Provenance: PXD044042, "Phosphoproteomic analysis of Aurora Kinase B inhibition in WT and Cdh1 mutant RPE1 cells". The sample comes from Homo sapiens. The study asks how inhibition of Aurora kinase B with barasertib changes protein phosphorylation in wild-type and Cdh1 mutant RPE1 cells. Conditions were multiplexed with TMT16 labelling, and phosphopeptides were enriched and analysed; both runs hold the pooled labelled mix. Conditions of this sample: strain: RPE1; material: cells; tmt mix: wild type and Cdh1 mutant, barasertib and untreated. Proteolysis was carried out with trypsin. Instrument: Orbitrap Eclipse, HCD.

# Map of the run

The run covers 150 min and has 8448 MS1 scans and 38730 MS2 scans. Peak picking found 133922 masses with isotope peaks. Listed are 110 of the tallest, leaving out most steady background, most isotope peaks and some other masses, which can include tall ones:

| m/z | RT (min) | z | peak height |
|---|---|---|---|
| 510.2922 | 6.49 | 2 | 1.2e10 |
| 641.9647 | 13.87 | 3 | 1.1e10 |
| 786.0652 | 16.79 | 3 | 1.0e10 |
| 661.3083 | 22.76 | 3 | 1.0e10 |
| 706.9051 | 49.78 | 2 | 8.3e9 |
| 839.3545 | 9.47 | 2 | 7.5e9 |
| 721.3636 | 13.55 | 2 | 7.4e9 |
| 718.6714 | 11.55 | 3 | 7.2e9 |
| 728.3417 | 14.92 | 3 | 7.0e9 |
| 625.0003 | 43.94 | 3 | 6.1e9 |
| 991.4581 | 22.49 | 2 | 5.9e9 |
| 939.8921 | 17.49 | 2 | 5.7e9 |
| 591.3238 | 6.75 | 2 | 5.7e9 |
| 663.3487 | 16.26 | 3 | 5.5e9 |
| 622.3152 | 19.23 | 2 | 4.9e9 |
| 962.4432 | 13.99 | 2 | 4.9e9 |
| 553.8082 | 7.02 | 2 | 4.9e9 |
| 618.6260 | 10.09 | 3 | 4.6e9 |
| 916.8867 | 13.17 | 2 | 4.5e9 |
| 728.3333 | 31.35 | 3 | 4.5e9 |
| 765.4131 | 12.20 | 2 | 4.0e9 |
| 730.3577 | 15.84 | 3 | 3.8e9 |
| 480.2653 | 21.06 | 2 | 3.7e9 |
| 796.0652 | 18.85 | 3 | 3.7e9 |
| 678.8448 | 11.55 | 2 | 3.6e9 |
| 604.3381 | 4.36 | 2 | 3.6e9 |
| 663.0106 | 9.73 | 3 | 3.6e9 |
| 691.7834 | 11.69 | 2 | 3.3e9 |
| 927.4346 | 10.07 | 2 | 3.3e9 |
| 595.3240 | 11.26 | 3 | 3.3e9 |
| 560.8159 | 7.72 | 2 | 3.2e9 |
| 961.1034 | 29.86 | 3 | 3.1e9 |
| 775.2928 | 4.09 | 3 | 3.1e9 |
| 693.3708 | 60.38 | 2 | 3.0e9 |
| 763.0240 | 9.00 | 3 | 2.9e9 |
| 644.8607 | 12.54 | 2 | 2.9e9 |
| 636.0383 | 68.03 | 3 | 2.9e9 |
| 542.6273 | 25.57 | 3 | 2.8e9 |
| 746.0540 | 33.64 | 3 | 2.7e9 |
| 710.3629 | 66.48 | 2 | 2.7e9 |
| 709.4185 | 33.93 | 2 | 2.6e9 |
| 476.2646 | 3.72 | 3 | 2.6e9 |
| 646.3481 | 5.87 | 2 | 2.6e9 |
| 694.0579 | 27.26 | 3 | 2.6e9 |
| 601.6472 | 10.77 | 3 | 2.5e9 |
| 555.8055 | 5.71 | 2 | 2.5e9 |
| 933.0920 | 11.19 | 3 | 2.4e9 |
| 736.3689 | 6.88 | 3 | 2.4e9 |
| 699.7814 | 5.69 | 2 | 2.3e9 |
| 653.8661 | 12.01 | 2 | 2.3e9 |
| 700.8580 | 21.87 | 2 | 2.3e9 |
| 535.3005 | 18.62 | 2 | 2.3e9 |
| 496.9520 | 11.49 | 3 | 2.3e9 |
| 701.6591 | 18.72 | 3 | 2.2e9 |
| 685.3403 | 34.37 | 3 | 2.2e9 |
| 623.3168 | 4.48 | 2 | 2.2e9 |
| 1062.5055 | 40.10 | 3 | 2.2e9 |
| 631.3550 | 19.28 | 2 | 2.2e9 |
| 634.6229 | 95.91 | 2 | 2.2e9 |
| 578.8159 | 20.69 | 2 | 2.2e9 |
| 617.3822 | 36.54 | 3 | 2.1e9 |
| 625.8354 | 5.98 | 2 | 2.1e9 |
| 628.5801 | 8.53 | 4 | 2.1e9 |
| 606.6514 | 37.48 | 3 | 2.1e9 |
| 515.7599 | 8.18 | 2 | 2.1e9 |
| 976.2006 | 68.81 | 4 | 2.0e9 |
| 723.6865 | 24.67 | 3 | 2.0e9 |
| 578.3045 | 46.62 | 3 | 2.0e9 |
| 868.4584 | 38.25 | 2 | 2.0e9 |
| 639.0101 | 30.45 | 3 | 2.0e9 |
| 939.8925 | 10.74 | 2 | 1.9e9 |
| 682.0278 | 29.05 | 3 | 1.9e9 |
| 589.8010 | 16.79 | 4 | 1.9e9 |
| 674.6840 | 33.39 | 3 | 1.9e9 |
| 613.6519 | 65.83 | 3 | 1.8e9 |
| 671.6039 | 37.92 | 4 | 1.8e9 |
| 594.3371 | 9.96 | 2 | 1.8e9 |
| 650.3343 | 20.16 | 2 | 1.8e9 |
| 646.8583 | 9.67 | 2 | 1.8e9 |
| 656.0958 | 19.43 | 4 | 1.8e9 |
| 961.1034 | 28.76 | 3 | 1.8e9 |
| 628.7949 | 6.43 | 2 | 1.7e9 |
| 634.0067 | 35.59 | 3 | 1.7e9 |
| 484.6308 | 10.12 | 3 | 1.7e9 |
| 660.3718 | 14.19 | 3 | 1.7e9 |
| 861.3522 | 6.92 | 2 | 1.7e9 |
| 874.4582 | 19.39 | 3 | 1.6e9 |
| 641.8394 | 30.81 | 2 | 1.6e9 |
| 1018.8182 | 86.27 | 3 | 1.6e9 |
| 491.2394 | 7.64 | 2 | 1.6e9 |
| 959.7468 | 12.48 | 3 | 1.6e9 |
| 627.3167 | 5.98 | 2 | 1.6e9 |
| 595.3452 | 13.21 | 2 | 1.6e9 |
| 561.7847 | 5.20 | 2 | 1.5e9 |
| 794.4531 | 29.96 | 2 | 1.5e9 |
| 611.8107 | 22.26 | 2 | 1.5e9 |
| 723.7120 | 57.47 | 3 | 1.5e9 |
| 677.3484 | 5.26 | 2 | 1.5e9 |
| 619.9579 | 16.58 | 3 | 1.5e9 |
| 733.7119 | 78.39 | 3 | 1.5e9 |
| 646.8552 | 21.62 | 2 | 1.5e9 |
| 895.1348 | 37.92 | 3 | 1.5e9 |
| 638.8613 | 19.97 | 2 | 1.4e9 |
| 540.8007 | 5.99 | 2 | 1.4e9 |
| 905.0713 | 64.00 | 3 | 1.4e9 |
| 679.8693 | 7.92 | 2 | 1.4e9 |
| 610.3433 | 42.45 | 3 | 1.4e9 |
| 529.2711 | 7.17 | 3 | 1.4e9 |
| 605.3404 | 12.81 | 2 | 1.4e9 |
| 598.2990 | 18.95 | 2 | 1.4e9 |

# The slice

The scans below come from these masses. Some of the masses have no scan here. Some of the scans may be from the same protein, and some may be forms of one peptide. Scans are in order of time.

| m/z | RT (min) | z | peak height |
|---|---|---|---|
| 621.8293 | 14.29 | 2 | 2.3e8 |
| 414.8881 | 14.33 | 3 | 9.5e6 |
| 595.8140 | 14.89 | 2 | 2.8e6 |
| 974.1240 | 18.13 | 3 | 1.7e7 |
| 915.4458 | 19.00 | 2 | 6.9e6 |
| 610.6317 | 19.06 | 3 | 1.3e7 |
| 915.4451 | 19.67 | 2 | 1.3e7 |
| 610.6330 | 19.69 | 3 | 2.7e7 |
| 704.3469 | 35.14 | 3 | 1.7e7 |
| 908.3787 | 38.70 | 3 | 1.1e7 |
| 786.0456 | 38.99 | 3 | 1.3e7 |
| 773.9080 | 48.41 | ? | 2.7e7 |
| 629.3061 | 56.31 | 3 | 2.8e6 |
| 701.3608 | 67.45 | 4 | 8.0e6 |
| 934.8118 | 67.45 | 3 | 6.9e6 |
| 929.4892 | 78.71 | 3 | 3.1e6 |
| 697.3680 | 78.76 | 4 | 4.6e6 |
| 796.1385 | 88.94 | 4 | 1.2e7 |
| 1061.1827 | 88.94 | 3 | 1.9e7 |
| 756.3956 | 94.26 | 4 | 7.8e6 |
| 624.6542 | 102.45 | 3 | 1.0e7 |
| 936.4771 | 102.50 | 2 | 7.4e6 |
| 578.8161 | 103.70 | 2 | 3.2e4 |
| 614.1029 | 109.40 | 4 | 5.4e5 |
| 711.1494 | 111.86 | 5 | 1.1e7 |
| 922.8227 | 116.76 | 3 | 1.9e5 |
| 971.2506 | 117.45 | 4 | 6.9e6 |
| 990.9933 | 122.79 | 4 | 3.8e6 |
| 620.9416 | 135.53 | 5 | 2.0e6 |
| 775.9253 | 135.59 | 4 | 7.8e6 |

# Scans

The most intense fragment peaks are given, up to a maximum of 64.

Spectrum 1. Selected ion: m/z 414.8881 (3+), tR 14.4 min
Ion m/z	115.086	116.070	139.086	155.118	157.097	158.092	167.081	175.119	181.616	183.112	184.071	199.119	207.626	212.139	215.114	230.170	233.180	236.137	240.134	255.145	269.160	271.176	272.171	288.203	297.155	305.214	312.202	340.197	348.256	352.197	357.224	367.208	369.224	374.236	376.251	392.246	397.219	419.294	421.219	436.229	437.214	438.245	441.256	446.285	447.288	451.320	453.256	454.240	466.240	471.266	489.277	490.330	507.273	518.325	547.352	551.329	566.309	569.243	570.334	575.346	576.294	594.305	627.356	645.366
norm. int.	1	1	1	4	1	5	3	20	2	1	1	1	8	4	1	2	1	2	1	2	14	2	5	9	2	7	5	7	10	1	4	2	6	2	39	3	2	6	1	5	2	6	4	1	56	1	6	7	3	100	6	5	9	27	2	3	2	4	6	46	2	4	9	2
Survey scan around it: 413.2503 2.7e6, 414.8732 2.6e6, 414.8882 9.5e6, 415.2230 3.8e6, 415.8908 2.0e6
What it could be:
1. (tmtpro)-AAAGVGGS(ph)LR [secure]
Fragment ions: internal GV 157.097 | y1-NH3 158.092 | y1 175.119 | y4-H3PO4++ 207.626 | y5-H3PO4++ 236.137 | y2-NH3 271.176 | y2 288.203 | tag ion 305.214 | a1 348.256 | y3-H3PO4 357.224 | b1 376.251 | a2 419.294 | b2 447.288 | y5-H3PO4 471.266 | a3 490.330 | b3 518.325 | a4 547.352 | y5 569.243 | y6-H3PO4 570.334 | b4 575.346 | y7-H3PO4 627.356

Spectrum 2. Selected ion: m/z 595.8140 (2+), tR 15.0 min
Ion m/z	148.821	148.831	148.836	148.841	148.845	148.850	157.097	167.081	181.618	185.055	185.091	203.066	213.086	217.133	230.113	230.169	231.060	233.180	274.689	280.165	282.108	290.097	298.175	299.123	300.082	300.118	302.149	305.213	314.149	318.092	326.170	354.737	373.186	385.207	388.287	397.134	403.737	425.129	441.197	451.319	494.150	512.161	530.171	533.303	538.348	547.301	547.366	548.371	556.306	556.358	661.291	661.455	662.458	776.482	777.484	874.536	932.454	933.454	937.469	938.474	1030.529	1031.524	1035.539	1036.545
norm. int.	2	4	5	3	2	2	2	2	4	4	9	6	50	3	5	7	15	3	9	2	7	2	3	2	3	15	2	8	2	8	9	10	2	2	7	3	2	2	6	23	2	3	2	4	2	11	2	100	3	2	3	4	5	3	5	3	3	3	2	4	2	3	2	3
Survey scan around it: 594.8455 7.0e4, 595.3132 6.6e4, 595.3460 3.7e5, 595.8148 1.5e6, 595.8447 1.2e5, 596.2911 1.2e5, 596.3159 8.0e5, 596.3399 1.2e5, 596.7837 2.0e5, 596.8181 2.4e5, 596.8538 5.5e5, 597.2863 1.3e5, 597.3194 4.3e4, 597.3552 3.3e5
What it could be:
1. DDSPDLPK(tmtpro) [secure]
Fragment ions: a2 203.066 | b2 231.060 | internal DSP-H2O 282.108 | a3 290.097 | b3-H2O 300.082 | internal DSP 300.118 | tag ion 305.213 | b3 318.092 | internal PDL 326.170 | b4-H2O 397.134 | y1 451.319 | b5-H2O 512.161 | b5 530.171 | y2 548.371 | y3 661.455 | y4 776.482

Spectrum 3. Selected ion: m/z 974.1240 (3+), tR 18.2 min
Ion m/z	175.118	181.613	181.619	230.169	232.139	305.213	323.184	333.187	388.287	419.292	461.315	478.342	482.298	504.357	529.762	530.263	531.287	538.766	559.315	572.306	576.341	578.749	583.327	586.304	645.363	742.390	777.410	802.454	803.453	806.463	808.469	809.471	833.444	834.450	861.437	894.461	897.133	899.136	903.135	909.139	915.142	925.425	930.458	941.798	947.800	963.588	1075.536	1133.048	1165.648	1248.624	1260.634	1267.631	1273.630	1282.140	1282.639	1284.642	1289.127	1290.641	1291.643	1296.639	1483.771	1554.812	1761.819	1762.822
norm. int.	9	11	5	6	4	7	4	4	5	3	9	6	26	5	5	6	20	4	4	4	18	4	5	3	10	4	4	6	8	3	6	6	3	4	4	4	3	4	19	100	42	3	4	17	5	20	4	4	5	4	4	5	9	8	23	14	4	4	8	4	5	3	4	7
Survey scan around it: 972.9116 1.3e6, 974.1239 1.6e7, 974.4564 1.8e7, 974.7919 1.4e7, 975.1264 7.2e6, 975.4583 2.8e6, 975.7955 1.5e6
What it could be:
1. (tmtpro)-RDS(ph)SESQLAS(ph)TESDK(tmtpro)PTTGR [outside chance]
2. (tmtpro)-RDS(ph)SES(ph)QLASTESDK(tmtpro)PTTGR [outside chance]
3. (tmtpro)-RDS(ph)SESQLAST(ph)ESDK(tmtpro)PTTGR [outside chance]
Fragment ions (first sequence): y1 175.118 | y2 232.139 | tag ion 305.213 | b3-H3PO4++ 323.184 | y3 333.187 | b1 461.315 | y6++ 482.298 | y5 531.287 | b7-H3PO4++ 538.766 | b2-NH3 559.315 | b2 576.341 | b7-H2O++ 578.749 | y8++ 583.327 | b3-H3PO4 645.363 | b5-H3PO4 861.437 | y6 963.588 | y8 1165.648

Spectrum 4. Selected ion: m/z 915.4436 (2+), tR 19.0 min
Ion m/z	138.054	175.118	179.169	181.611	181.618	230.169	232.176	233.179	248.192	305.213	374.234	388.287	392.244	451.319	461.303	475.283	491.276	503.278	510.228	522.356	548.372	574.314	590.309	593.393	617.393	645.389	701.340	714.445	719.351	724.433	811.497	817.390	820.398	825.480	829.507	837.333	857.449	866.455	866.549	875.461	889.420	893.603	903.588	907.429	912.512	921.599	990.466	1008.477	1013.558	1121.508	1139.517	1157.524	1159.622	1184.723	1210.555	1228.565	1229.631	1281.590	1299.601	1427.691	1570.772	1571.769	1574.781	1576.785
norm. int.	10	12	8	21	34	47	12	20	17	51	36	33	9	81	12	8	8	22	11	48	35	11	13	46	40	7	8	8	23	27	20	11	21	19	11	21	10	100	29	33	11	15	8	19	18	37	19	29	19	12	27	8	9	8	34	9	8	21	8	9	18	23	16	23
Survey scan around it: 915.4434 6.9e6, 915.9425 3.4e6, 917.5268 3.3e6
What it could be:
1. (tmtpro)-S(ph)ESETSTMAAK(tmtpro) [probable]
2. (tmtpro)-SES(ph)ETSTMAAK(tmtpro) [outside chance]
Fragment ions (first sequence): tag ion 305.213 | y1 451.319 | b2-H3PO4 503.278 | y2 522.356 | b3-H3PO4 590.309 | y3 593.393 | b4-H3PO4 719.351 | y4 724.433 | b5-H3PO4 820.398 | y5 825.480 | precursor-H3PO4++ 866.455 | b6-H3PO4 907.429 | y6 912.512 | b7-H3PO4 1008.477 | y7 1013.558 | b8-H3PO4 1139.517 | b9-H3PO4 1210.555 | y9 1229.631 | b10-H3PO4 1281.590

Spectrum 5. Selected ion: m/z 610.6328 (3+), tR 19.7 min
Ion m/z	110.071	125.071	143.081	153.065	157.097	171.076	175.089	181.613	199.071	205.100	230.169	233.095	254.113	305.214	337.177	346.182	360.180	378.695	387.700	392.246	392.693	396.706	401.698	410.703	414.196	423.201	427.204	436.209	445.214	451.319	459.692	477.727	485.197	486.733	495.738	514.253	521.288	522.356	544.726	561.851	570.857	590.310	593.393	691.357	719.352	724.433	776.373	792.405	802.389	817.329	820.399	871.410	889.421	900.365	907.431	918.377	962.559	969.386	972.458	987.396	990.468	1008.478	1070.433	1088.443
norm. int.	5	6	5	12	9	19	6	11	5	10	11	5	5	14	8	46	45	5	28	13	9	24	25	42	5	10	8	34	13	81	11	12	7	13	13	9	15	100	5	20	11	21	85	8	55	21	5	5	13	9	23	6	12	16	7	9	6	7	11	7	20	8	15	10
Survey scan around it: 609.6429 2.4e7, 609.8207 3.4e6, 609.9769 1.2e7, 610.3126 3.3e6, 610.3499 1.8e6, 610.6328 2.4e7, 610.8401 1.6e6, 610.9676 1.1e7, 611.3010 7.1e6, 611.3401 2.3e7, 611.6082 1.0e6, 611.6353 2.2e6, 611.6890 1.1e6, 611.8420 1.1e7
The same neutral mass as scan 4, at another charge. A modification may sit on another residue here, which would move the fragments between the two sites. Recurring here: scan 4's y1, y2, y3 and y4.
What it could be:
1. (tmtpro)-SES(ph)ETSTMAAK(tmtpro) [secure]
Fragment ions: internal AA 143.081 | internal TM-CO 205.100 | internal TM 233.095 | tag ion 305.214 | b1 392.246 | y1 451.319 | b2 521.288 | y2 522.356 | b3-H3PO4 590.310 | y3 593.393 | b4-H3PO4 719.352 | y4 724.433 | b4 817.329 | b5-H3PO4 820.399 | b5-H2O 900.365 | b6-H3PO4 907.431 | b5 918.377 | b6-H2O 987.396 | b7-H3PO4 1008.478 | b7-H2O 1088.443

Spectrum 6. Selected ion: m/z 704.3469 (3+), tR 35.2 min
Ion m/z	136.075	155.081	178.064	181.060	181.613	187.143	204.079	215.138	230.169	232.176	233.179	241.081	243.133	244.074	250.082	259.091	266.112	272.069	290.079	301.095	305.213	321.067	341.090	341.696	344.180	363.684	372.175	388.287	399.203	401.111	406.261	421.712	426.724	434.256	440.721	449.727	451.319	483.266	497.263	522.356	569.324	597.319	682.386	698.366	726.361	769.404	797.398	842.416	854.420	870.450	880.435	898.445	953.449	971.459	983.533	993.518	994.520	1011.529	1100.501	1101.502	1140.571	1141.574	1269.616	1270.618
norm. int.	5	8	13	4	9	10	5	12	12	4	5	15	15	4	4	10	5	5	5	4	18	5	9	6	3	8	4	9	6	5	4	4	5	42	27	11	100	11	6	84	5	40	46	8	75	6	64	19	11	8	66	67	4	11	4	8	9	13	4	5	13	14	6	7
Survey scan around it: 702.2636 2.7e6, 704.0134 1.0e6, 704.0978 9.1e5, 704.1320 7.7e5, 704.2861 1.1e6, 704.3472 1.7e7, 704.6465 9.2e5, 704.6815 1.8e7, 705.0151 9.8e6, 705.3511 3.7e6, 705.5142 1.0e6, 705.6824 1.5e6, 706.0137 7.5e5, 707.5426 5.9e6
What it could be:
1. (tmtpro)-EYEATLEEC(cam)C(cam)AK(tmtpro) [secure]
Fragment ions: imm Y 136.075 | internal TL-CO 187.143 | internal TL 215.138 | internal EE-H2O 241.081 | internal LE 243.133 | internal EE 259.091 | internal EC(cam)-H2O 272.069 | internal EC(cam) 290.079 | tag ion 305.213 | internal C(cam)C(cam) 321.067 | y3++ 341.696 | internal TLE 344.180 | internal LEE 372.175 | a1 406.261 | y4++ 421.712 | b1 434.256 | y1 451.319 | y2 522.356 | a2 569.324 | b2 597.319 | y3 682.386 | a3 698.366 | b3 726.361 | a4 769.404 | b4 797.398 | y4 842.416 | a5 870.450 | b5-H2O 880.435 | b5 898.445 | y5-H2O 953.449 | y5 971.459 | a6 983.533 | b6-H2O 993.518 | b6-H2O 13C 994.520 | b6 1011.529 | y6 1100.501 | y6 13C 1101.502 | b7 1140.571 | b7 13C 1141.574 | b8 1269.616 | b8 13C 1270.618

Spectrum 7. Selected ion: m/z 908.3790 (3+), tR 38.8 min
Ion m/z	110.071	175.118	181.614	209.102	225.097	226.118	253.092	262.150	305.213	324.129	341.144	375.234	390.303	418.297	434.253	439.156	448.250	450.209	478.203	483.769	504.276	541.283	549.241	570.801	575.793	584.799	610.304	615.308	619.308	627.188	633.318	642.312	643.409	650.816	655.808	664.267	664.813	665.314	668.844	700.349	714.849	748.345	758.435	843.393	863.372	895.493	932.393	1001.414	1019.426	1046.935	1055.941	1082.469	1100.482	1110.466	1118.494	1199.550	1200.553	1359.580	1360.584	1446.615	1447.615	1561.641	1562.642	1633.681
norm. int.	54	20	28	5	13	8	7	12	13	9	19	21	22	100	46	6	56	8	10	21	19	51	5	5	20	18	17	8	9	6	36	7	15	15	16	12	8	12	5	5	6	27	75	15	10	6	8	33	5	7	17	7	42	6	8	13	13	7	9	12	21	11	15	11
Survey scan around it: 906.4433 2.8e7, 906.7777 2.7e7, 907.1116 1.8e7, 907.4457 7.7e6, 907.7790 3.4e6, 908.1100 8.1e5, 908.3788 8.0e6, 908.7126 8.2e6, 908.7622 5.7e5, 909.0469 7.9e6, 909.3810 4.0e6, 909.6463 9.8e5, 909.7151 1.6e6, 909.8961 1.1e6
What it could be:
1. (tmtpro)-LPQDHADS(ph)C(cam)VVSS(ph)DDEELSR [favoured]
2. (tmtpro)-LPQDHADS(ph)C(cam)VVS(ph)SDDEELSR [outside chance]
Fragment ions (first sequence): imm H 110.071 | y1 175.118 | internal HA 209.102 | internal DH-CO 225.097 | internal PQ 226.118 | internal DH 253.092 | y2 262.150 | tag ion 305.213 | internal DHA 324.129 | internal PQD 341.144 | y3 375.234 | a1 390.303 | b1 418.297 | internal DHAD 439.156 | b5++ 448.250 | internal PQDH 478.203 | b6++ 483.769 | y4 504.276 | b7++ 541.283 | internal PQDHA 549.241 | b8-H3PO4++ 575.793 | y5-H2O 615.308 | y5 633.318 | b3 643.409 | b9-H3PO4++ 655.808 | internal PQDHAD 664.267 | y6 748.345 | b4 758.435 | y7 863.372 | b5 895.493 | y8-H3PO4 932.393 | y9-H3PO4 1019.426 | y10-H3PO4 1118.494

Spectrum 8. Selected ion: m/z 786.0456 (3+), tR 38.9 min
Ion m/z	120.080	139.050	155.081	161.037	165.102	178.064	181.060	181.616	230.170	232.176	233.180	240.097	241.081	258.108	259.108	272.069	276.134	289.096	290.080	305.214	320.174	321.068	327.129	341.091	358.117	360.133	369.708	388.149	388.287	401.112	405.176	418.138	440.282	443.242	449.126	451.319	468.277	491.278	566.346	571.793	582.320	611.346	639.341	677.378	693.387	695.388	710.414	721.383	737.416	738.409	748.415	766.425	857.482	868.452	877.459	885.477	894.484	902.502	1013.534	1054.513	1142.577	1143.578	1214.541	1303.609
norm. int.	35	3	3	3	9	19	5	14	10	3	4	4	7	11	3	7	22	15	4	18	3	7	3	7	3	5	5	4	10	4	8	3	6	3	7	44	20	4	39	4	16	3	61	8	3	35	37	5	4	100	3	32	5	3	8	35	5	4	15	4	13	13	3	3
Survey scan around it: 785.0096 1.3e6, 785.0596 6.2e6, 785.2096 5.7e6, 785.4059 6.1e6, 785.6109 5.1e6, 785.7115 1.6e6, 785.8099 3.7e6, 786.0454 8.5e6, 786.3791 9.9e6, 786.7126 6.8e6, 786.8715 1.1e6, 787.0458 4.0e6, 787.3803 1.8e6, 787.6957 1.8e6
What it could be:
1. (tmtpro)-YNGVFQEC(cam)C(cam)QAEDK(tmtpro) [secure]
Fragment ions: imm F 120.080 | internal QE-H2O 240.097 | internal QE 258.108 | internal EC(cam)-H2O 272.069 | internal FQ 276.134 | internal C(cam)Q 289.096 | internal EC(cam) 290.080 | tag ion 305.214 | internal C(cam)C(cam) 321.068 | internal C(cam)QA 360.133 | internal FQE 405.176 | internal QEC(cam) 418.138 | a1 440.282 | internal C(cam)C(cam)Q 449.126 | y1 451.319 | b1 468.277 | y2 566.346 | b2 582.320 | a3 611.346 | b3 639.341 | y3-H2O 677.378 | y3 695.388 | a4 710.414 | b4-NH3 721.383 | b4 738.409 | y4-H2O 748.415 | y4 766.425 | a5 857.482 | b5-NH3 868.452 | y5-NH3 877.459 | b5 885.477 | y5 894.484 | b6 1013.534 | y6 1054.513 | b7 1142.577 | b7 13C 1143.578 | y7 1214.541

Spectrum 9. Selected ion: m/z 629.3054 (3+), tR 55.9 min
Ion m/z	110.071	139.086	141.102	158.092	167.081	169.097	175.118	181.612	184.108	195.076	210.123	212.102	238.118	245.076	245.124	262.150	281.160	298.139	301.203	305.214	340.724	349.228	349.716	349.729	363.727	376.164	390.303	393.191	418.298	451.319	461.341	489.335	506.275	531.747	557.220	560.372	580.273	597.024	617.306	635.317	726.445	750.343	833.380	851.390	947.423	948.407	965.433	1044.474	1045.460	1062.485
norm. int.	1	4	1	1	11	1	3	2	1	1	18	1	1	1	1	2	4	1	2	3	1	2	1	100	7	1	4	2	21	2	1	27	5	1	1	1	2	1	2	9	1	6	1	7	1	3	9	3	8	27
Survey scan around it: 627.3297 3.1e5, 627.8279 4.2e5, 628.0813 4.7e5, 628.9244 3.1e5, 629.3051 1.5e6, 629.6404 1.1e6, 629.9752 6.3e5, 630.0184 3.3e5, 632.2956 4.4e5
What it could be:
1. (tmtpro)-IAAS(ph)PPNTDELMSR [secure]
Fragment ions: y1-NH3 158.092 | y1 175.118 | internal PN-CO 184.108 | internal PN 212.102 | internal DE 245.076 | y2-NH3 245.124 | y2 262.150 | tag ion 305.214 | y3-NH3 376.164 | a1 390.303 | y3 393.191 | b1 418.298 | a2 461.341 | b2 489.335 | y4 506.275 | y9++ 531.747 | internal PNTDE 557.220 | b3 560.372 | y10++ 580.273 | y5-H2O 617.306 | y5 635.317 | b5-H3PO4 726.445 | y6 750.343 | y7-H2O 833.380 | y7 851.390 | y8-H2O 947.423 | y8-NH3 948.407 | y8 965.433 | y9-H2O 1044.474 | y9-NH3 1045.460 | y9 1062.485

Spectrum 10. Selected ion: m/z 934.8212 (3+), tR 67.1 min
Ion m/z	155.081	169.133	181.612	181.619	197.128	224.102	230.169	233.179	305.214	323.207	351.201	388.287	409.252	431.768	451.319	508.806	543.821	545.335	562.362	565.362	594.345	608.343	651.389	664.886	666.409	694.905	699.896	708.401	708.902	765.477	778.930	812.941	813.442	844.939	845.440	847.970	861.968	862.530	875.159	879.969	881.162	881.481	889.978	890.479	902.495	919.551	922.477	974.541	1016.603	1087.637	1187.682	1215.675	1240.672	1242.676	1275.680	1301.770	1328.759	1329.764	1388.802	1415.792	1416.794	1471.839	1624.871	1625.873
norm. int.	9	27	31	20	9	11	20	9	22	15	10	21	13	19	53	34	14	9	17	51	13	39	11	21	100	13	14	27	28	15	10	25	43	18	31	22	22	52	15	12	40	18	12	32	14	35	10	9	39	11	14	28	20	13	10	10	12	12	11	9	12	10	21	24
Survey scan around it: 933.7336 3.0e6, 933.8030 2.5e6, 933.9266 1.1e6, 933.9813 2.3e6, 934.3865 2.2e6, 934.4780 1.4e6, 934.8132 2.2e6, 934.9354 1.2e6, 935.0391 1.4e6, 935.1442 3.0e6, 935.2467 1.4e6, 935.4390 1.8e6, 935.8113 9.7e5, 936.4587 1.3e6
What it could be:
1. (tmtpro)-TRPWLQELSM(ox)GS(ph)PGPVTNK(tmtpro) [secure]
Fragment ions: internal PG 155.081 | internal PV-CO 169.133 | internal PV 197.128 | tag ion 305.214 | internal PGPV 351.201 | y5++ 431.768 | y1 451.319 | y7++ 508.806 | b6++ 543.821 | b2-NH3 545.335 | b2 562.362 | y2 565.362 | b7++ 608.343 | b8++ 664.886 | y3 666.409 | b9++ 708.401 | b9++ 13C 708.902 | y4 765.477 | b12-H3PO4++ 844.939 | b12-H3PO4++ 13C 845.440 | y5 862.530 | y6 919.551 | y7 1016.603 | a7 1187.682 | b7 1215.675 | b8 1328.759 | b8 13C 1329.764 | b9 1415.792 | b9 13C 1416.794

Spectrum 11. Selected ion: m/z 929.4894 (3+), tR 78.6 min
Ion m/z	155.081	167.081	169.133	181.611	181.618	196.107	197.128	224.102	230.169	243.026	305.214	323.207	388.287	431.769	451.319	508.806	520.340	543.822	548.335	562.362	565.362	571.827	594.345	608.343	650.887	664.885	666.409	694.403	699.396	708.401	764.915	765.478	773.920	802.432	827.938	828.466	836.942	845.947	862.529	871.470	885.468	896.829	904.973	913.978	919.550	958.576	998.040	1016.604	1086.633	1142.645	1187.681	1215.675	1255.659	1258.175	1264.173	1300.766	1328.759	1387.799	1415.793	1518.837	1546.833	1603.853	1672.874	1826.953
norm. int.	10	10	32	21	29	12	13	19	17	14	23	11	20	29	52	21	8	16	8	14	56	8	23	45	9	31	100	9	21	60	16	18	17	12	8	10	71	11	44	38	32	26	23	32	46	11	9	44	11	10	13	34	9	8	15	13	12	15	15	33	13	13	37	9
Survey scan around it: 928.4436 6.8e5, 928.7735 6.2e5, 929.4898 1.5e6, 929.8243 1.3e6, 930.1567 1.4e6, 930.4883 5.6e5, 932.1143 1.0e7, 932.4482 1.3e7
Relative to scan 10, this peptide measures about 16.00 Da lighter. Shared peaks include that scan's y2, y3, y4, y5, y5++, y6, y7 and y7++.
What it could be:
1. (tmtpro)-TRPWLQELSMGS(ph)PGPVTNK(tmtpro) [secure]
Fragment ions: internal PG 155.081 | internal PV-CO 169.133 | internal PV 197.128 | tag ion 305.214 | y5++ 431.769 | y1 451.319 | y7++ 508.806 | b6++ 543.822 | y2-NH3 548.335 | b2 562.362 | y2 565.362 | y9-H3PO4++ 571.827 | b7++ 608.343 | b8++ 664.885 | y3 666.409 | b9-H2O++ 699.396 | b9++ 708.401 | b10-H2O++ 764.915 | y4 765.478 | b10++ 773.920 | b11++ 802.432 | b4-NH3 828.466 | b12-H3PO4++ 836.942 | y5 862.529 | b13-H3PO4++ 885.468 | precursor-H3PO4+++ 896.829 | b14-H3PO4++ 913.978 | y6 919.550 | b5 958.576 | y7 1016.604 | b6 1086.633 | y9-H3PO4 1142.645 | a7 1187.681 | b7 1215.675 | a8 1300.766 | b8 1328.759 | a9 1387.799 | b9 1415.793 | a10 1518.837 | b10 1546.833 | b11 1603.853 | b12-H3PO4 1672.874 | b14-H3PO4 1826.953

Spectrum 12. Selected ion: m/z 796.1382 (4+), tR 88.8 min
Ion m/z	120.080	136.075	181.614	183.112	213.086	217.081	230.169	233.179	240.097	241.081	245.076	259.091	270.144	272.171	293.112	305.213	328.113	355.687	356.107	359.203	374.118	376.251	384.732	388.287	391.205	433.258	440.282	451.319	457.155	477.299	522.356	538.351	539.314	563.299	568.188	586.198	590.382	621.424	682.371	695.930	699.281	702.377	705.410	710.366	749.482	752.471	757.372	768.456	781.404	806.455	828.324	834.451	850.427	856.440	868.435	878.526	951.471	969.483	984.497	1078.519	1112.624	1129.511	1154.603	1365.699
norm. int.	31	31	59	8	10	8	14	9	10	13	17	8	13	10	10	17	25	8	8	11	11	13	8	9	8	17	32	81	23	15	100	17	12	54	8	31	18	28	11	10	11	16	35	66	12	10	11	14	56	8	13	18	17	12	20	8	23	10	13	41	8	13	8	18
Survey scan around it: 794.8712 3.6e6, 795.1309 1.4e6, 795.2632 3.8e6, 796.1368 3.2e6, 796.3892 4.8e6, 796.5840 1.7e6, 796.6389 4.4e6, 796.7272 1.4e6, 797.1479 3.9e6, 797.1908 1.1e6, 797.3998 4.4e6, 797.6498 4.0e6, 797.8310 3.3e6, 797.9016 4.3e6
What it could be:
1. (tmtpro)-EEFASTC(cam)PDDEEIELAYEQVAK(tmtpro) [secure]
Fragment ions: imm F 120.080 | imm Y 136.075 | internal PD 213.086 | internal DE-CO 217.081 | internal EE-H2O 241.081 | internal DE 245.076 | internal EE 259.091 | internal YE 293.112 | tag ion 305.213 | internal PDD 328.113 | internal DEE-H2O 356.107 | internal DEE 374.118 | y1 451.319 | internal PDDE 457.155 | y2 522.356 | b2 563.299 | internal PDDEE 586.198 | y3 621.424 | a3 682.371 | internal PDDEEI 699.281 | b3 710.366 | y4 749.482 | b4 781.404 | b5-H2O 850.427 | b5 868.435 | y5 878.526 | b6-H2O 951.471 | b6 969.483 | y7 1112.624 | b7 1129.511

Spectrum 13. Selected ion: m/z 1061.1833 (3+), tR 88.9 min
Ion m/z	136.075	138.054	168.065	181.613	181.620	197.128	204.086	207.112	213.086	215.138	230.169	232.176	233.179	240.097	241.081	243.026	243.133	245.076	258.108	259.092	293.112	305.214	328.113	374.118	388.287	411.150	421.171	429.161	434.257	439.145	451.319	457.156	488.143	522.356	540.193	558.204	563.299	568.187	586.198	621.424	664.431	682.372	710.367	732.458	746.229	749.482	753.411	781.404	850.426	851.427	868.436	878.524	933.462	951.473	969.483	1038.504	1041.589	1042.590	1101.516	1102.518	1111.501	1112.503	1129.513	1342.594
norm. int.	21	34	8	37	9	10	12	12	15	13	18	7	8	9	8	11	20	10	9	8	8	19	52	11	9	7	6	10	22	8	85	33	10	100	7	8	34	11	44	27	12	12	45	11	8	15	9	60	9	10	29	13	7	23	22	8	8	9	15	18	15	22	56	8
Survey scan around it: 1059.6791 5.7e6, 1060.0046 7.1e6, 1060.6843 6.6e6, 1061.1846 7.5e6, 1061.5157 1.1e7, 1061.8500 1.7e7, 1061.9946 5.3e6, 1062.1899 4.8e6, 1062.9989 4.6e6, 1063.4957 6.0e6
The same neutral mass as scan 12, in a different charge state and at about the same time. The peaks in common include scan 12's b5, b6, b7, y1, y2, y3, y4 and y5.
What it could be:
1. (tmtpro)-EEFASTC(cam)PDDEEIELAYEQVAK(tmtpro) [secure]
Fragment ions: imm Y 136.075 | internal PD 213.086 | internal EI-CO 215.138 | internal EQ-H2O 240.097 | internal EE-H2O 241.081 | internal EI 243.133 | internal DE 245.076 | internal EQ 258.108 | internal EE 259.092 | internal YE 293.112 | tag ion 305.214 | internal PDD 328.113 | internal DEE 374.118 | internal YEQ 421.171 | b1 434.257 | y1 451.319 | internal PDDE 457.156 | internal C(cam)PDD 488.143 | y2 522.356 | b2 563.299 | internal PDDEE 586.198 | y3 621.424 | a3 682.372 | b3 710.367 | y4-NH3 732.458 | y4 749.482 | a4 753.411 | b4 781.404 | b5-H2O 850.426 | b5-H2O 13C 851.427 | b5 868.436 | y5 878.524 | b6-H2O 951.473 | b6 969.483 | y6 1041.589 | y6 13C 1042.590 | a7 1101.516 | a7 13C 1102.518 | b7-H2O 1111.501 | b7 1129.513

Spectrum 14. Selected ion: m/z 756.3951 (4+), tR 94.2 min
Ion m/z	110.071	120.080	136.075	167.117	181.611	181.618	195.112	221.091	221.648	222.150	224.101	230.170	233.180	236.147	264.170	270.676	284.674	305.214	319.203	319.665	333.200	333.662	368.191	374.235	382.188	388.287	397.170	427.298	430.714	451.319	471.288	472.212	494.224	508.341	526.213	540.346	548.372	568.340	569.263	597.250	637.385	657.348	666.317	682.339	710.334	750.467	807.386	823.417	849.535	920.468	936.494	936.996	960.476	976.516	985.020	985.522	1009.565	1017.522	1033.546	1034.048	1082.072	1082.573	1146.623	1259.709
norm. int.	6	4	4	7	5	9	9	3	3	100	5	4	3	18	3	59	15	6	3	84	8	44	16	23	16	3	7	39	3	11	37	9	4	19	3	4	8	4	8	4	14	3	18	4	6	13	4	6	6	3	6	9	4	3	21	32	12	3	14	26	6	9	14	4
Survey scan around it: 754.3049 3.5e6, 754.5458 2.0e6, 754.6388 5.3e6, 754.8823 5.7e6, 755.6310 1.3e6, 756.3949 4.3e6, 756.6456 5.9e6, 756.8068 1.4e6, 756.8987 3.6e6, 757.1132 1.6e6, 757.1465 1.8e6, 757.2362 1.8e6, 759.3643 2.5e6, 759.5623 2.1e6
What it could be:
1. (tmtpro)-S(ph)PPPPPPPPSDEALLHC(cam)VLEGK(tmtpro) [secure]
Fragment ions: imm H 110.071 | tag ion 305.214 | internal PPSD 397.170 | y1 451.319 | b2-H3PO4 471.288 | b1 472.212 | internal PPPSD 494.224 | y2 508.341 | internal PPSDE 526.213 | b3-H3PO4 568.340 | b2 569.263 | internal PPSDEA 597.250 | y3 637.385 | b3 666.317 | y4 750.467 | y5 849.535 | y14++ 936.494 | y14++ 13C 936.996 | y15-NH3++ 976.516 | y15++ 985.020 | y15++ 13C 985.522 | y6 1009.565 | y16++ 1033.546 | y16++ 13C 1034.048 | y17++ 1082.072 | y17++ 13C 1082.573 | y7 1146.623 | y8 1259.709

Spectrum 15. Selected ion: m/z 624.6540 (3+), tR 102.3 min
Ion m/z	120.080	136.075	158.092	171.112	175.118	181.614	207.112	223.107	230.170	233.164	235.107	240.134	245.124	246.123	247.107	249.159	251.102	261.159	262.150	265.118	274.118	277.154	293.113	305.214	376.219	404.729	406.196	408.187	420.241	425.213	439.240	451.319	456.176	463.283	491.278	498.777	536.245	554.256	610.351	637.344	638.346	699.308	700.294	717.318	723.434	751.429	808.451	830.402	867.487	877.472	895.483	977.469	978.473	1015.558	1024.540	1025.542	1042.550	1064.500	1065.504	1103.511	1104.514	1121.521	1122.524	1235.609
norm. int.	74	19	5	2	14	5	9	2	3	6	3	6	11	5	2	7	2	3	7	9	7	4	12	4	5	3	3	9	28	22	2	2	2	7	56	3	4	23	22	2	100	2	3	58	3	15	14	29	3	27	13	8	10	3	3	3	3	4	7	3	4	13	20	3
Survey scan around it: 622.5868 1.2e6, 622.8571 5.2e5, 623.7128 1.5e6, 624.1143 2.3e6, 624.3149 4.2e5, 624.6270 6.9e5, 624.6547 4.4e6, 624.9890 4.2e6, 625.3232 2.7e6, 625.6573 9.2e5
What it could be:
1. (tmtpro)-DAFLGSFLYEYSR [secure]
Fragment ions: imm F 120.080 | imm Y 136.075 | y1-NH3 158.092 | internal LG 171.112 | y1 175.118 | internal SF-CO 207.112 | internal YS-CO 223.107 | internal FL-CO 233.164 | internal SF 235.107 | y2-NH3 245.124 | internal LY-CO 249.159 | internal YS 251.102 | internal FL 261.159 | y2 262.150 | internal YE-CO 265.118 | internal LY 277.154 | internal YE 293.113 | tag ion 305.214 | internal LYE 406.196 | y3-NH3 408.187 | b1 420.241 | y3 425.213 | internal YEY 456.176 | a2 463.283 | b2 491.278 | y4-H2O 536.245 | y4 554.256 | a3 610.351 | b3 638.346 | y5-H2O 699.308 | y5-NH3 700.294 | y5 717.318 | a4 723.434 | b4 751.429 | b5 808.451 | y6 830.402 | a6 867.487 | b6-H2O 877.472 | b6 895.483 | y7 977.469 | b7-H2O 1024.540 | b7-H2O 13C 1025.542 | b7 1042.550 | y8 1064.500 | y9-H2O 1103.511 | y9 1121.521

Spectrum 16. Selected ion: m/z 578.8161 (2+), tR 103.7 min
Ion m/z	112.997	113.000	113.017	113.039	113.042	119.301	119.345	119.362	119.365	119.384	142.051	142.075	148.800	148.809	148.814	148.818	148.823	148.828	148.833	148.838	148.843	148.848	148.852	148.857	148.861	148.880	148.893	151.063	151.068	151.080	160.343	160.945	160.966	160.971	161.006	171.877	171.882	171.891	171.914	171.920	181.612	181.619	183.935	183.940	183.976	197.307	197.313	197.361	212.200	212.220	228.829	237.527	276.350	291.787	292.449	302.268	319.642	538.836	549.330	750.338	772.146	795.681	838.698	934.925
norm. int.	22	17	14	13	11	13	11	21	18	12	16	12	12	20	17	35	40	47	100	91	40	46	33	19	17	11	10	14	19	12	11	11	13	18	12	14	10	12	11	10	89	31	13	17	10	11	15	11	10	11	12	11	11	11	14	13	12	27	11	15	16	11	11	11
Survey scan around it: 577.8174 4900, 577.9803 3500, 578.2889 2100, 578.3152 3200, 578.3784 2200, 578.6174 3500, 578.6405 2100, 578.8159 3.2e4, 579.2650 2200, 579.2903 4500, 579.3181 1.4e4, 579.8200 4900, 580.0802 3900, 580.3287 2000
What it could be: unknown

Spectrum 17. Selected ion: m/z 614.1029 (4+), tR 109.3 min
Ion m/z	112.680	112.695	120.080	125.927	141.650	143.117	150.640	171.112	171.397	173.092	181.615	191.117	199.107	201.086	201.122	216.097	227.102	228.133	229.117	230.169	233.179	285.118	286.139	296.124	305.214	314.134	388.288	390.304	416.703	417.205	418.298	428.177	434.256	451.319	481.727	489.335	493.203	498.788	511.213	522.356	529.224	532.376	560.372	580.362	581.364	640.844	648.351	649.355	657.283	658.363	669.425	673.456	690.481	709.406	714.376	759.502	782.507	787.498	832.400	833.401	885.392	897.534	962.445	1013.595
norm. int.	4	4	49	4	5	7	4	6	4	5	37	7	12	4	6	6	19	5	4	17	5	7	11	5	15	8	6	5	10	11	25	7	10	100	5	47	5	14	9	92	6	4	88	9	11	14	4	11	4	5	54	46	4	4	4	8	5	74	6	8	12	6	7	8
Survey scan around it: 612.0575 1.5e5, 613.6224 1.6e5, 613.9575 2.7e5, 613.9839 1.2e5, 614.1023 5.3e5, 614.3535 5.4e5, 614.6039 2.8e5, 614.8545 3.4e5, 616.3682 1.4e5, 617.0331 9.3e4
What it could be:
1. (tmtpro)-LAALNPESNTAGLDIFAK(tmtpro) [secure]
Fragment ions: imm F 120.080 | internal GL-CO 143.117 | internal GL 171.112 | internal TA 173.092 | internal PE-CO 199.107 | internal LD-CO 201.122 | internal NT 216.097 | internal PE 227.102 | internal LN 228.133 | internal LD 229.117 | internal GLD 286.139 | internal PES-H2O 296.124 | tag ion 305.214 | internal PES 314.134 | a1 390.304 | b1 418.298 | internal NPES 428.177 | y1 451.319 | b2 489.335 | y2 522.356 | internal PESNT 529.224 | a3 532.376 | b3 560.372 | y3 669.425 | b4 673.456 | a5 759.502 | y4 782.507 | b5 787.498 | y5 897.534 | b7 1013.595

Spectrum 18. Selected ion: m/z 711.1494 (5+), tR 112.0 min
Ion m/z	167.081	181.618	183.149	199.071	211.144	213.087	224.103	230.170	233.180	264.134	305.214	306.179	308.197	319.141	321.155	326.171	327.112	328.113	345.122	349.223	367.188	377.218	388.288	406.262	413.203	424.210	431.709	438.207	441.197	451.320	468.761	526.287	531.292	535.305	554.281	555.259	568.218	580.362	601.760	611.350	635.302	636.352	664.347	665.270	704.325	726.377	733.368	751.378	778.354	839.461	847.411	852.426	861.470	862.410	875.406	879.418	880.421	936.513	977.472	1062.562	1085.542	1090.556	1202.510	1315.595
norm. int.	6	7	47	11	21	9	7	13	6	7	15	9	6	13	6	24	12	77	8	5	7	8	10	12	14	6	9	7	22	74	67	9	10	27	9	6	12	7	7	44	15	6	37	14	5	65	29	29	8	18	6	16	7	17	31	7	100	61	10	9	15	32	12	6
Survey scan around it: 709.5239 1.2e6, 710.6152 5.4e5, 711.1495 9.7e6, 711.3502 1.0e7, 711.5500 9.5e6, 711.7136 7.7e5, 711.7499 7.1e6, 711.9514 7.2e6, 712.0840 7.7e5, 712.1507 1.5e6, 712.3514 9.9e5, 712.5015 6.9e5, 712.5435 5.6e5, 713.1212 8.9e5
What it could be:
1. (tmtpro)-TEESEPLPSC(cam)PGS(ph)PPLPDDLLPLDC(cam)K(tmtpro) [uncertain]
2. (tmtpro)-TEESEPLPS(ph)C(cam)PGSPPLPDDLLPLDC(cam)K(tmtpro) [outside chance]
Fragment ions (first sequence): internal PL-CO 183.149 | internal PL 211.144 | internal PD 213.087 | tag ion 305.214 | y2++ 306.179 | internal PLP 308.197 | internal LPD 326.171 | internal PSC(cam)-H2O 327.112 | internal PDD 328.113 | internal PSC(cam) 345.122 | b1 406.262 | internal LPDD 441.197 | y1 451.320 | y5++ 468.761 | b2 535.305 | internal PDDLL 554.281 | internal PLPSC(cam) 555.259 | y2 611.350 | internal PPLPDD 635.302 | a3 636.352 | b3 664.347 | y3 726.377 | b4-H2O 733.368 | b4 751.378 | y4 839.461 | a5 852.426 | b5-H2O 862.410 | b5 880.421 | y5 936.513 | b6 977.472 | a7 1062.562 | b7 1090.556

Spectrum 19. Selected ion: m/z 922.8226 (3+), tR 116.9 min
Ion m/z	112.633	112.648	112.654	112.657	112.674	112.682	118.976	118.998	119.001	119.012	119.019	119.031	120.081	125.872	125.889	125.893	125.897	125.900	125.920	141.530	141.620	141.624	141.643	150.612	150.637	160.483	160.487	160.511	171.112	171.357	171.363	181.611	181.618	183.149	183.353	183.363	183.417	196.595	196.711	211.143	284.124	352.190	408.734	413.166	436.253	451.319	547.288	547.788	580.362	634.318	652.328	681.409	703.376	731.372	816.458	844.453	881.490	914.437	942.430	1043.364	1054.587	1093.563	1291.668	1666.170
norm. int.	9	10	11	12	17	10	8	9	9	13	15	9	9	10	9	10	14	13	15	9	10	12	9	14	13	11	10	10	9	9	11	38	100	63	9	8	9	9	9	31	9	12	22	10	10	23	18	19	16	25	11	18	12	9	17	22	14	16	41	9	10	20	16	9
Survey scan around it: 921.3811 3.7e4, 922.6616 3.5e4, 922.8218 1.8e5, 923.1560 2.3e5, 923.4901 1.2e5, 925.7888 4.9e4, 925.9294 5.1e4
What it could be:
1. (tmtpro)-MES(ph)PIPILPLPTPDAETEK(tmtpro) [secure]
Fragment ions: internal PDA 284.124 | internal PDAE 413.166 | b1 436.253 | y1 451.319 | y7++ 547.288 | y7++ 13C 547.788 | y2 580.362 | b3-H3PO4 634.318 | y3 681.409 | b4-H3PO4 731.372 | b5-H3PO4 844.453 | y5 881.490 | a5 914.437 | b5 942.430 | b7-H3PO4 1054.587 | y7 1093.563 | y9 1291.668

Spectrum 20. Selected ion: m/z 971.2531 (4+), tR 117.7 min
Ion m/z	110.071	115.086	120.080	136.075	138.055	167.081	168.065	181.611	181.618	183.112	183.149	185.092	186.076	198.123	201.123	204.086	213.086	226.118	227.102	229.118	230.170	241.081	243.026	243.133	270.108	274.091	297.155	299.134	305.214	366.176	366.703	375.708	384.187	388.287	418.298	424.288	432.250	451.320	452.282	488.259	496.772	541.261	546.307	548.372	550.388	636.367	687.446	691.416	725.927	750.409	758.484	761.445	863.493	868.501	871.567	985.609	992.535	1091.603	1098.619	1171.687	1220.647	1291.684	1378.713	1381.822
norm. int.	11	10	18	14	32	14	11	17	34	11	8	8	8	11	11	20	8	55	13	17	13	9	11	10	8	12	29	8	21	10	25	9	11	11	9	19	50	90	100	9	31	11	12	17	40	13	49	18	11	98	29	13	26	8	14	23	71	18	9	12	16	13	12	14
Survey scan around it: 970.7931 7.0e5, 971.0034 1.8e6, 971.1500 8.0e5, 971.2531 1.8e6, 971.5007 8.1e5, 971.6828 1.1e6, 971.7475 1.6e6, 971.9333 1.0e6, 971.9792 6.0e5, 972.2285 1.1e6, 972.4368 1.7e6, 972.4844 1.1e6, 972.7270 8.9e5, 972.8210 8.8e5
What it could be:
1. (tmtpro)-FPSNLEVEASPQASSAEVNAS(ph)PLWNLAHVK(tmtpro) isolated at M+1 [secure]
Fragment ions: imm H 110.071 | imm F 120.080 | internal PS-H2O 167.081 | internal PS 185.092 | internal PQ-CO 198.123 | internal EV-CO 201.123 | internal PQ 226.118 | internal EV 229.118 | internal LE 243.133 | internal PQA 297.155 | internal PSN 299.134 | tag ion 305.214 | internal ASPQ 384.187 | a1 424.288 | y1 451.320 | b1 452.282 | internal PSNLE 541.261 | y2 550.388 | b3 636.367 | y3 687.446 | y9++ 691.416 | y10-H3PO4++ 725.927 | b4 750.409 | y4 758.484 | y11-H3PO4++ 761.445 | b5 863.493 | y5 871.567 | y6 985.609 | b6 992.535 | b7 1091.603 | y7 1171.687 | b8 1220.647 | b9 1291.684 | b10 1378.713 | y9 1381.822

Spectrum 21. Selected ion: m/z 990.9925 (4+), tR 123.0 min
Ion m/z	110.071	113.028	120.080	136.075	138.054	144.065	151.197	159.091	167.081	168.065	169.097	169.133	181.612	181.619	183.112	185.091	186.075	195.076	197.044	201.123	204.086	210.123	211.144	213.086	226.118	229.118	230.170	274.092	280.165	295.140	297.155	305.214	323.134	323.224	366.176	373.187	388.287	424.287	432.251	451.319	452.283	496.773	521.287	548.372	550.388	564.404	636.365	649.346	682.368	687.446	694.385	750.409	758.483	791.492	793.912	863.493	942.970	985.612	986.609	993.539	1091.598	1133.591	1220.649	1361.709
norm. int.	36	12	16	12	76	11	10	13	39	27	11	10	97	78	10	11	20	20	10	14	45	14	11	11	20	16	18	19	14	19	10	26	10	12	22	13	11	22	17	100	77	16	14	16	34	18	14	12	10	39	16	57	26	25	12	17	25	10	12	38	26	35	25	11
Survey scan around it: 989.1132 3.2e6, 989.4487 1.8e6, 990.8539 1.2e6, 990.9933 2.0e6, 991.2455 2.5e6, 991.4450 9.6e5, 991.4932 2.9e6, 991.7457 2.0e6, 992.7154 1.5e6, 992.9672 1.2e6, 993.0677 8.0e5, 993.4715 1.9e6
What it could be:
1. (tmtpro)-FPSNLEVEAS(ph)PQASSAEVNAS(ph)PLWNLAHVK(tmtpro) [uncertain]
2. (tmtpro)-FPSNLEVEAS(ph)PQAS(ph)SAEVNASPLWNLAHVK(tmtpro) [outside chance]
3. (tmtpro)-FPSNLEVEAS(ph)PQASS(ph)AEVNASPLWNLAHVK(tmtpro) [outside chance]
4. (tmtpro)-FPSNLEVEASPQAS(ph)SAEVNAS(ph)PLWNLAHVK(tmtpro) [outside chance]
Fragment ions (first sequence): imm H 110.071 | imm F 120.080 | imm W 159.091 | internal PQA 297.155 | tag ion 305.214 | a1 424.287 | y1 451.319 | b1 452.283 | y2 550.388 | b3 636.365 | y3 687.446 | b4 750.409 | y4 758.483 | b5 863.493 | y6 985.612 | y6 13C 986.609 | b7 1091.598 | b8 1220.649

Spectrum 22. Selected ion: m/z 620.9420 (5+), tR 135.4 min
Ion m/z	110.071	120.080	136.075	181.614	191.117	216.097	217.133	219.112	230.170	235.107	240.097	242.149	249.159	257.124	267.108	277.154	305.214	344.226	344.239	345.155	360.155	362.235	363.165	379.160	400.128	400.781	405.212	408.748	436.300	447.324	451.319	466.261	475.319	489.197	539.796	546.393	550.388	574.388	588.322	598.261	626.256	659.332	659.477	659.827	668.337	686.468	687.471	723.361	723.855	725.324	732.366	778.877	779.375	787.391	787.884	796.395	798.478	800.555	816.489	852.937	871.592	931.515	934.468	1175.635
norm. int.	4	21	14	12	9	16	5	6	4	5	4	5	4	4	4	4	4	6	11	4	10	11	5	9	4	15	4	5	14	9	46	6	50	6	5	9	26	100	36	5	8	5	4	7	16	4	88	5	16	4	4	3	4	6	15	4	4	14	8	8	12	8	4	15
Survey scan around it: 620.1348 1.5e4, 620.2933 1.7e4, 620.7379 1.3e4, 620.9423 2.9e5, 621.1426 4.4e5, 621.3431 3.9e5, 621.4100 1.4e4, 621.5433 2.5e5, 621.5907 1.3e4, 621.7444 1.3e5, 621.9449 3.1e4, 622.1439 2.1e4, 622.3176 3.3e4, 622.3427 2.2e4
What it could be:
1. (tmtpro)-GLVLIAFSQYLQQC(cam)PFDEHVK(tmtpro) [secure]
Fragment ions: imm H 110.071 | imm F 120.080 | imm Y 136.075 | internal AF-CO 191.117 | internal SQ 216.097 | internal AF 219.112 | internal FS 235.107 | internal LQ 242.149 | internal YL-CO 249.159 | internal QQ 257.124 | internal EH 267.108 | internal YL 277.154 | tag ion 305.214 | y3++ 344.226 | internal FSQ-H2O 345.155 | internal PFD 360.155 | b1 362.235 | internal FSQ 363.165 | internal SQY 379.160 | internal QYL 405.212 | y4++ 408.748 | a2 447.324 | y1 451.319 | y5++ 466.261 | b2 475.319 | internal PFDE 489.197 | y6++ 539.796 | a3 546.393 | y2 550.388 | b3 574.388 | y7++ 588.322 | internal PFDEH 626.256 | y8-H2O++ 659.332 | a4 659.477 | y8-NH3++ 659.827 | y8++ 668.337 | b4 687.471 | y9-H2O++ 723.361 | y9-NH3++ 723.855 | internal PFDEHV 725.324 | y9++ 732.366 | y10-H2O++ 787.391 | y10-NH3++ 787.884 | y10++ 796.395 | y4-H2O 798.478 | b5 800.555 | y4 816.489 | y11++ 852.937 | b6 871.592 | y5 931.515 | y12++ 934.468 | y7 1175.635

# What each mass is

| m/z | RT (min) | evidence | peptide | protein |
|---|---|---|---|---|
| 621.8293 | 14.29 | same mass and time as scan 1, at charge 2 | (tmtpro)-AAAGVGGS(ph)LR | LZTS2 |
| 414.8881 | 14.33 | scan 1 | (tmtpro)-AAAGVGGS(ph)LR | LZTS2 |
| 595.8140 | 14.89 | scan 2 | DDSPDLPK(tmtpro) | ALB of Bos taurus, a contaminant |
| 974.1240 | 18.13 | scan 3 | (tmtpro)-RDS(ph)SESQLAS(ph)TESDK(tmtpro)PTTGR (site uncertain) | ARK2N |
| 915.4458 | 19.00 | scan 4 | (tmtpro)-S(ph)ESETSTMAAK(tmtpro) (site uncertain) | ARK2N |
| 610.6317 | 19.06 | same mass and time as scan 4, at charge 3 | (tmtpro)-S(ph)ESETSTMAAK(tmtpro) (site uncertain) | ARK2N |
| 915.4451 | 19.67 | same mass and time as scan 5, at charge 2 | (tmtpro)-SES(ph)ETSTMAAK(tmtpro) | ARK2N |
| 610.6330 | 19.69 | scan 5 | (tmtpro)-SES(ph)ETSTMAAK(tmtpro) | ARK2N |
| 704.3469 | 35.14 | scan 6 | (tmtpro)-EYEATLEEC(cam)C(cam)AK(tmtpro) | ALB of Bos taurus, a contaminant |
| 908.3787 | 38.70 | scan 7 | (tmtpro)-LPQDHADS(ph)C(cam)VVSS(ph)DDEELSR (site uncertain) | RNF4 |
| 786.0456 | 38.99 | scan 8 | (tmtpro)-YNGVFQEC(cam)C(cam)QAEDK(tmtpro) | ALB of Bos taurus, a contaminant |
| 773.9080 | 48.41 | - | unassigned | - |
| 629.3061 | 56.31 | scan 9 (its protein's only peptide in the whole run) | (tmtpro)-IAAS(ph)PPNTDELMSR | TAB2 (rests on one peptide) |
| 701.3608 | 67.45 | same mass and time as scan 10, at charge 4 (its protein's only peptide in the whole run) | (tmtpro)-TRPWLQELSM(ox)GS(ph)PGPVTNK(tmtpro) | TEPSIN (or a close relative) (rests on one peptide) |
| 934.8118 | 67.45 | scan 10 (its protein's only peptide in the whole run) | (tmtpro)-TRPWLQELSM(ox)GS(ph)PGPVTNK(tmtpro) | TEPSIN (or a close relative) (rests on one peptide) |
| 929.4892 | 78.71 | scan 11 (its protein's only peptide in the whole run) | (tmtpro)-TRPWLQELSMGS(ph)PGPVTNK(tmtpro) | TEPSIN (or a close relative) (rests on one peptide) |
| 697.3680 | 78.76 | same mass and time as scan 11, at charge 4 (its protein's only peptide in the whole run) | (tmtpro)-TRPWLQELSMGS(ph)PGPVTNK(tmtpro) | TEPSIN (or a close relative) (rests on one peptide) |
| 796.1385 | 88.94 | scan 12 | (tmtpro)-EEFASTC(cam)PDDEEIELAYEQVAK(tmtpro) | CLIC1 |
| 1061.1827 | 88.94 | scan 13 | (tmtpro)-EEFASTC(cam)PDDEEIELAYEQVAK(tmtpro) | CLIC1 |
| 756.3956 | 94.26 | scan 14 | (tmtpro)-S(ph)PPPPPPPPSDEALLHC(cam)VLEGK(tmtpro) | LZTS2 |
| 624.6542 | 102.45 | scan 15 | (tmtpro)-DAFLGSFLYEYSR | ALB of Bos taurus, a contaminant |
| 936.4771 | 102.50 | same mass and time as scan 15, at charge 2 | (tmtpro)-DAFLGSFLYEYSR | ALB of Bos taurus, a contaminant |
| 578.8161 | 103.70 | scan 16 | unassigned | - |
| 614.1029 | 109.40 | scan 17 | (tmtpro)-LAALNPESNTAGLDIFAK(tmtpro) | CLIC1 |
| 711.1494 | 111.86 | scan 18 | (tmtpro)-TEESEPLPSC(cam)PGS(ph)PPLPDDLLPLDC(cam)K(tmtpro) (site uncertain) | SUPT7L |
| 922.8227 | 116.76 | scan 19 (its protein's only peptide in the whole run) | (tmtpro)-MES(ph)PIPILPLPTPDAETEK(tmtpro) | SEPTIN5 (rests on one peptide) |
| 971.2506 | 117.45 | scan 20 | (tmtpro)-FPSNLEVEASPQASSAEVNAS(ph)PLWNLAHVK(tmtpro) isolated at M+1 | SUPT7L |
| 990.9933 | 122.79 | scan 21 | (tmtpro)-FPSNLEVEAS(ph)PQASSAEVNAS(ph)PLWNLAHVK(tmtpro) (only a guess) | SUPT7L, if the peptide is right |
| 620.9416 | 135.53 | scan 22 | (tmtpro)-GLVLIAFSQYLQQC(cam)PFDEHVK(tmtpro) | ALB of Bos taurus, a contaminant |
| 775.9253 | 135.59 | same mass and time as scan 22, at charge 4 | (tmtpro)-GLVLIAFSQYLQQC(cam)PFDEHVK(tmtpro) | ALB of Bos taurus, a contaminant |

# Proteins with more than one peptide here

- Scans 1 and 14: 2 peptides of Leucine zipper putative tumor suppressor 2 (LZTS2, Q9BRK4). These scans cover residues 311-332 and 563-572 of its 669 residues.
- Scans 2, 6, 8, 15 and 22: 5 peptides of Albumin (ALB, P02769, Bos taurus), a common contaminant. These scans cover residues 45-65, 131-138, 184-197, 347-359 and 375-386 of its 607 residues.
- Scans 3, 4 and 5: 2 peptides of Protein ARK2N (ARK2N, Q96B23). These scans cover residues 64-83 and 145-155 of its 404 residues.
- Scans 12, 13 and 17: 2 peptides of Chloride intracellular channel protein 1 (CLIC1, O00299). These scans cover residues 96-113 and 217-238 of its 241 residues.
- Scans 18 and 20: 2 peptides of STAGA complex 65 subunit gamma (SUPT7L, O94864). These scans cover residues 96-121 and 314-343 of its 414 residues. Scan 21 may belong here too.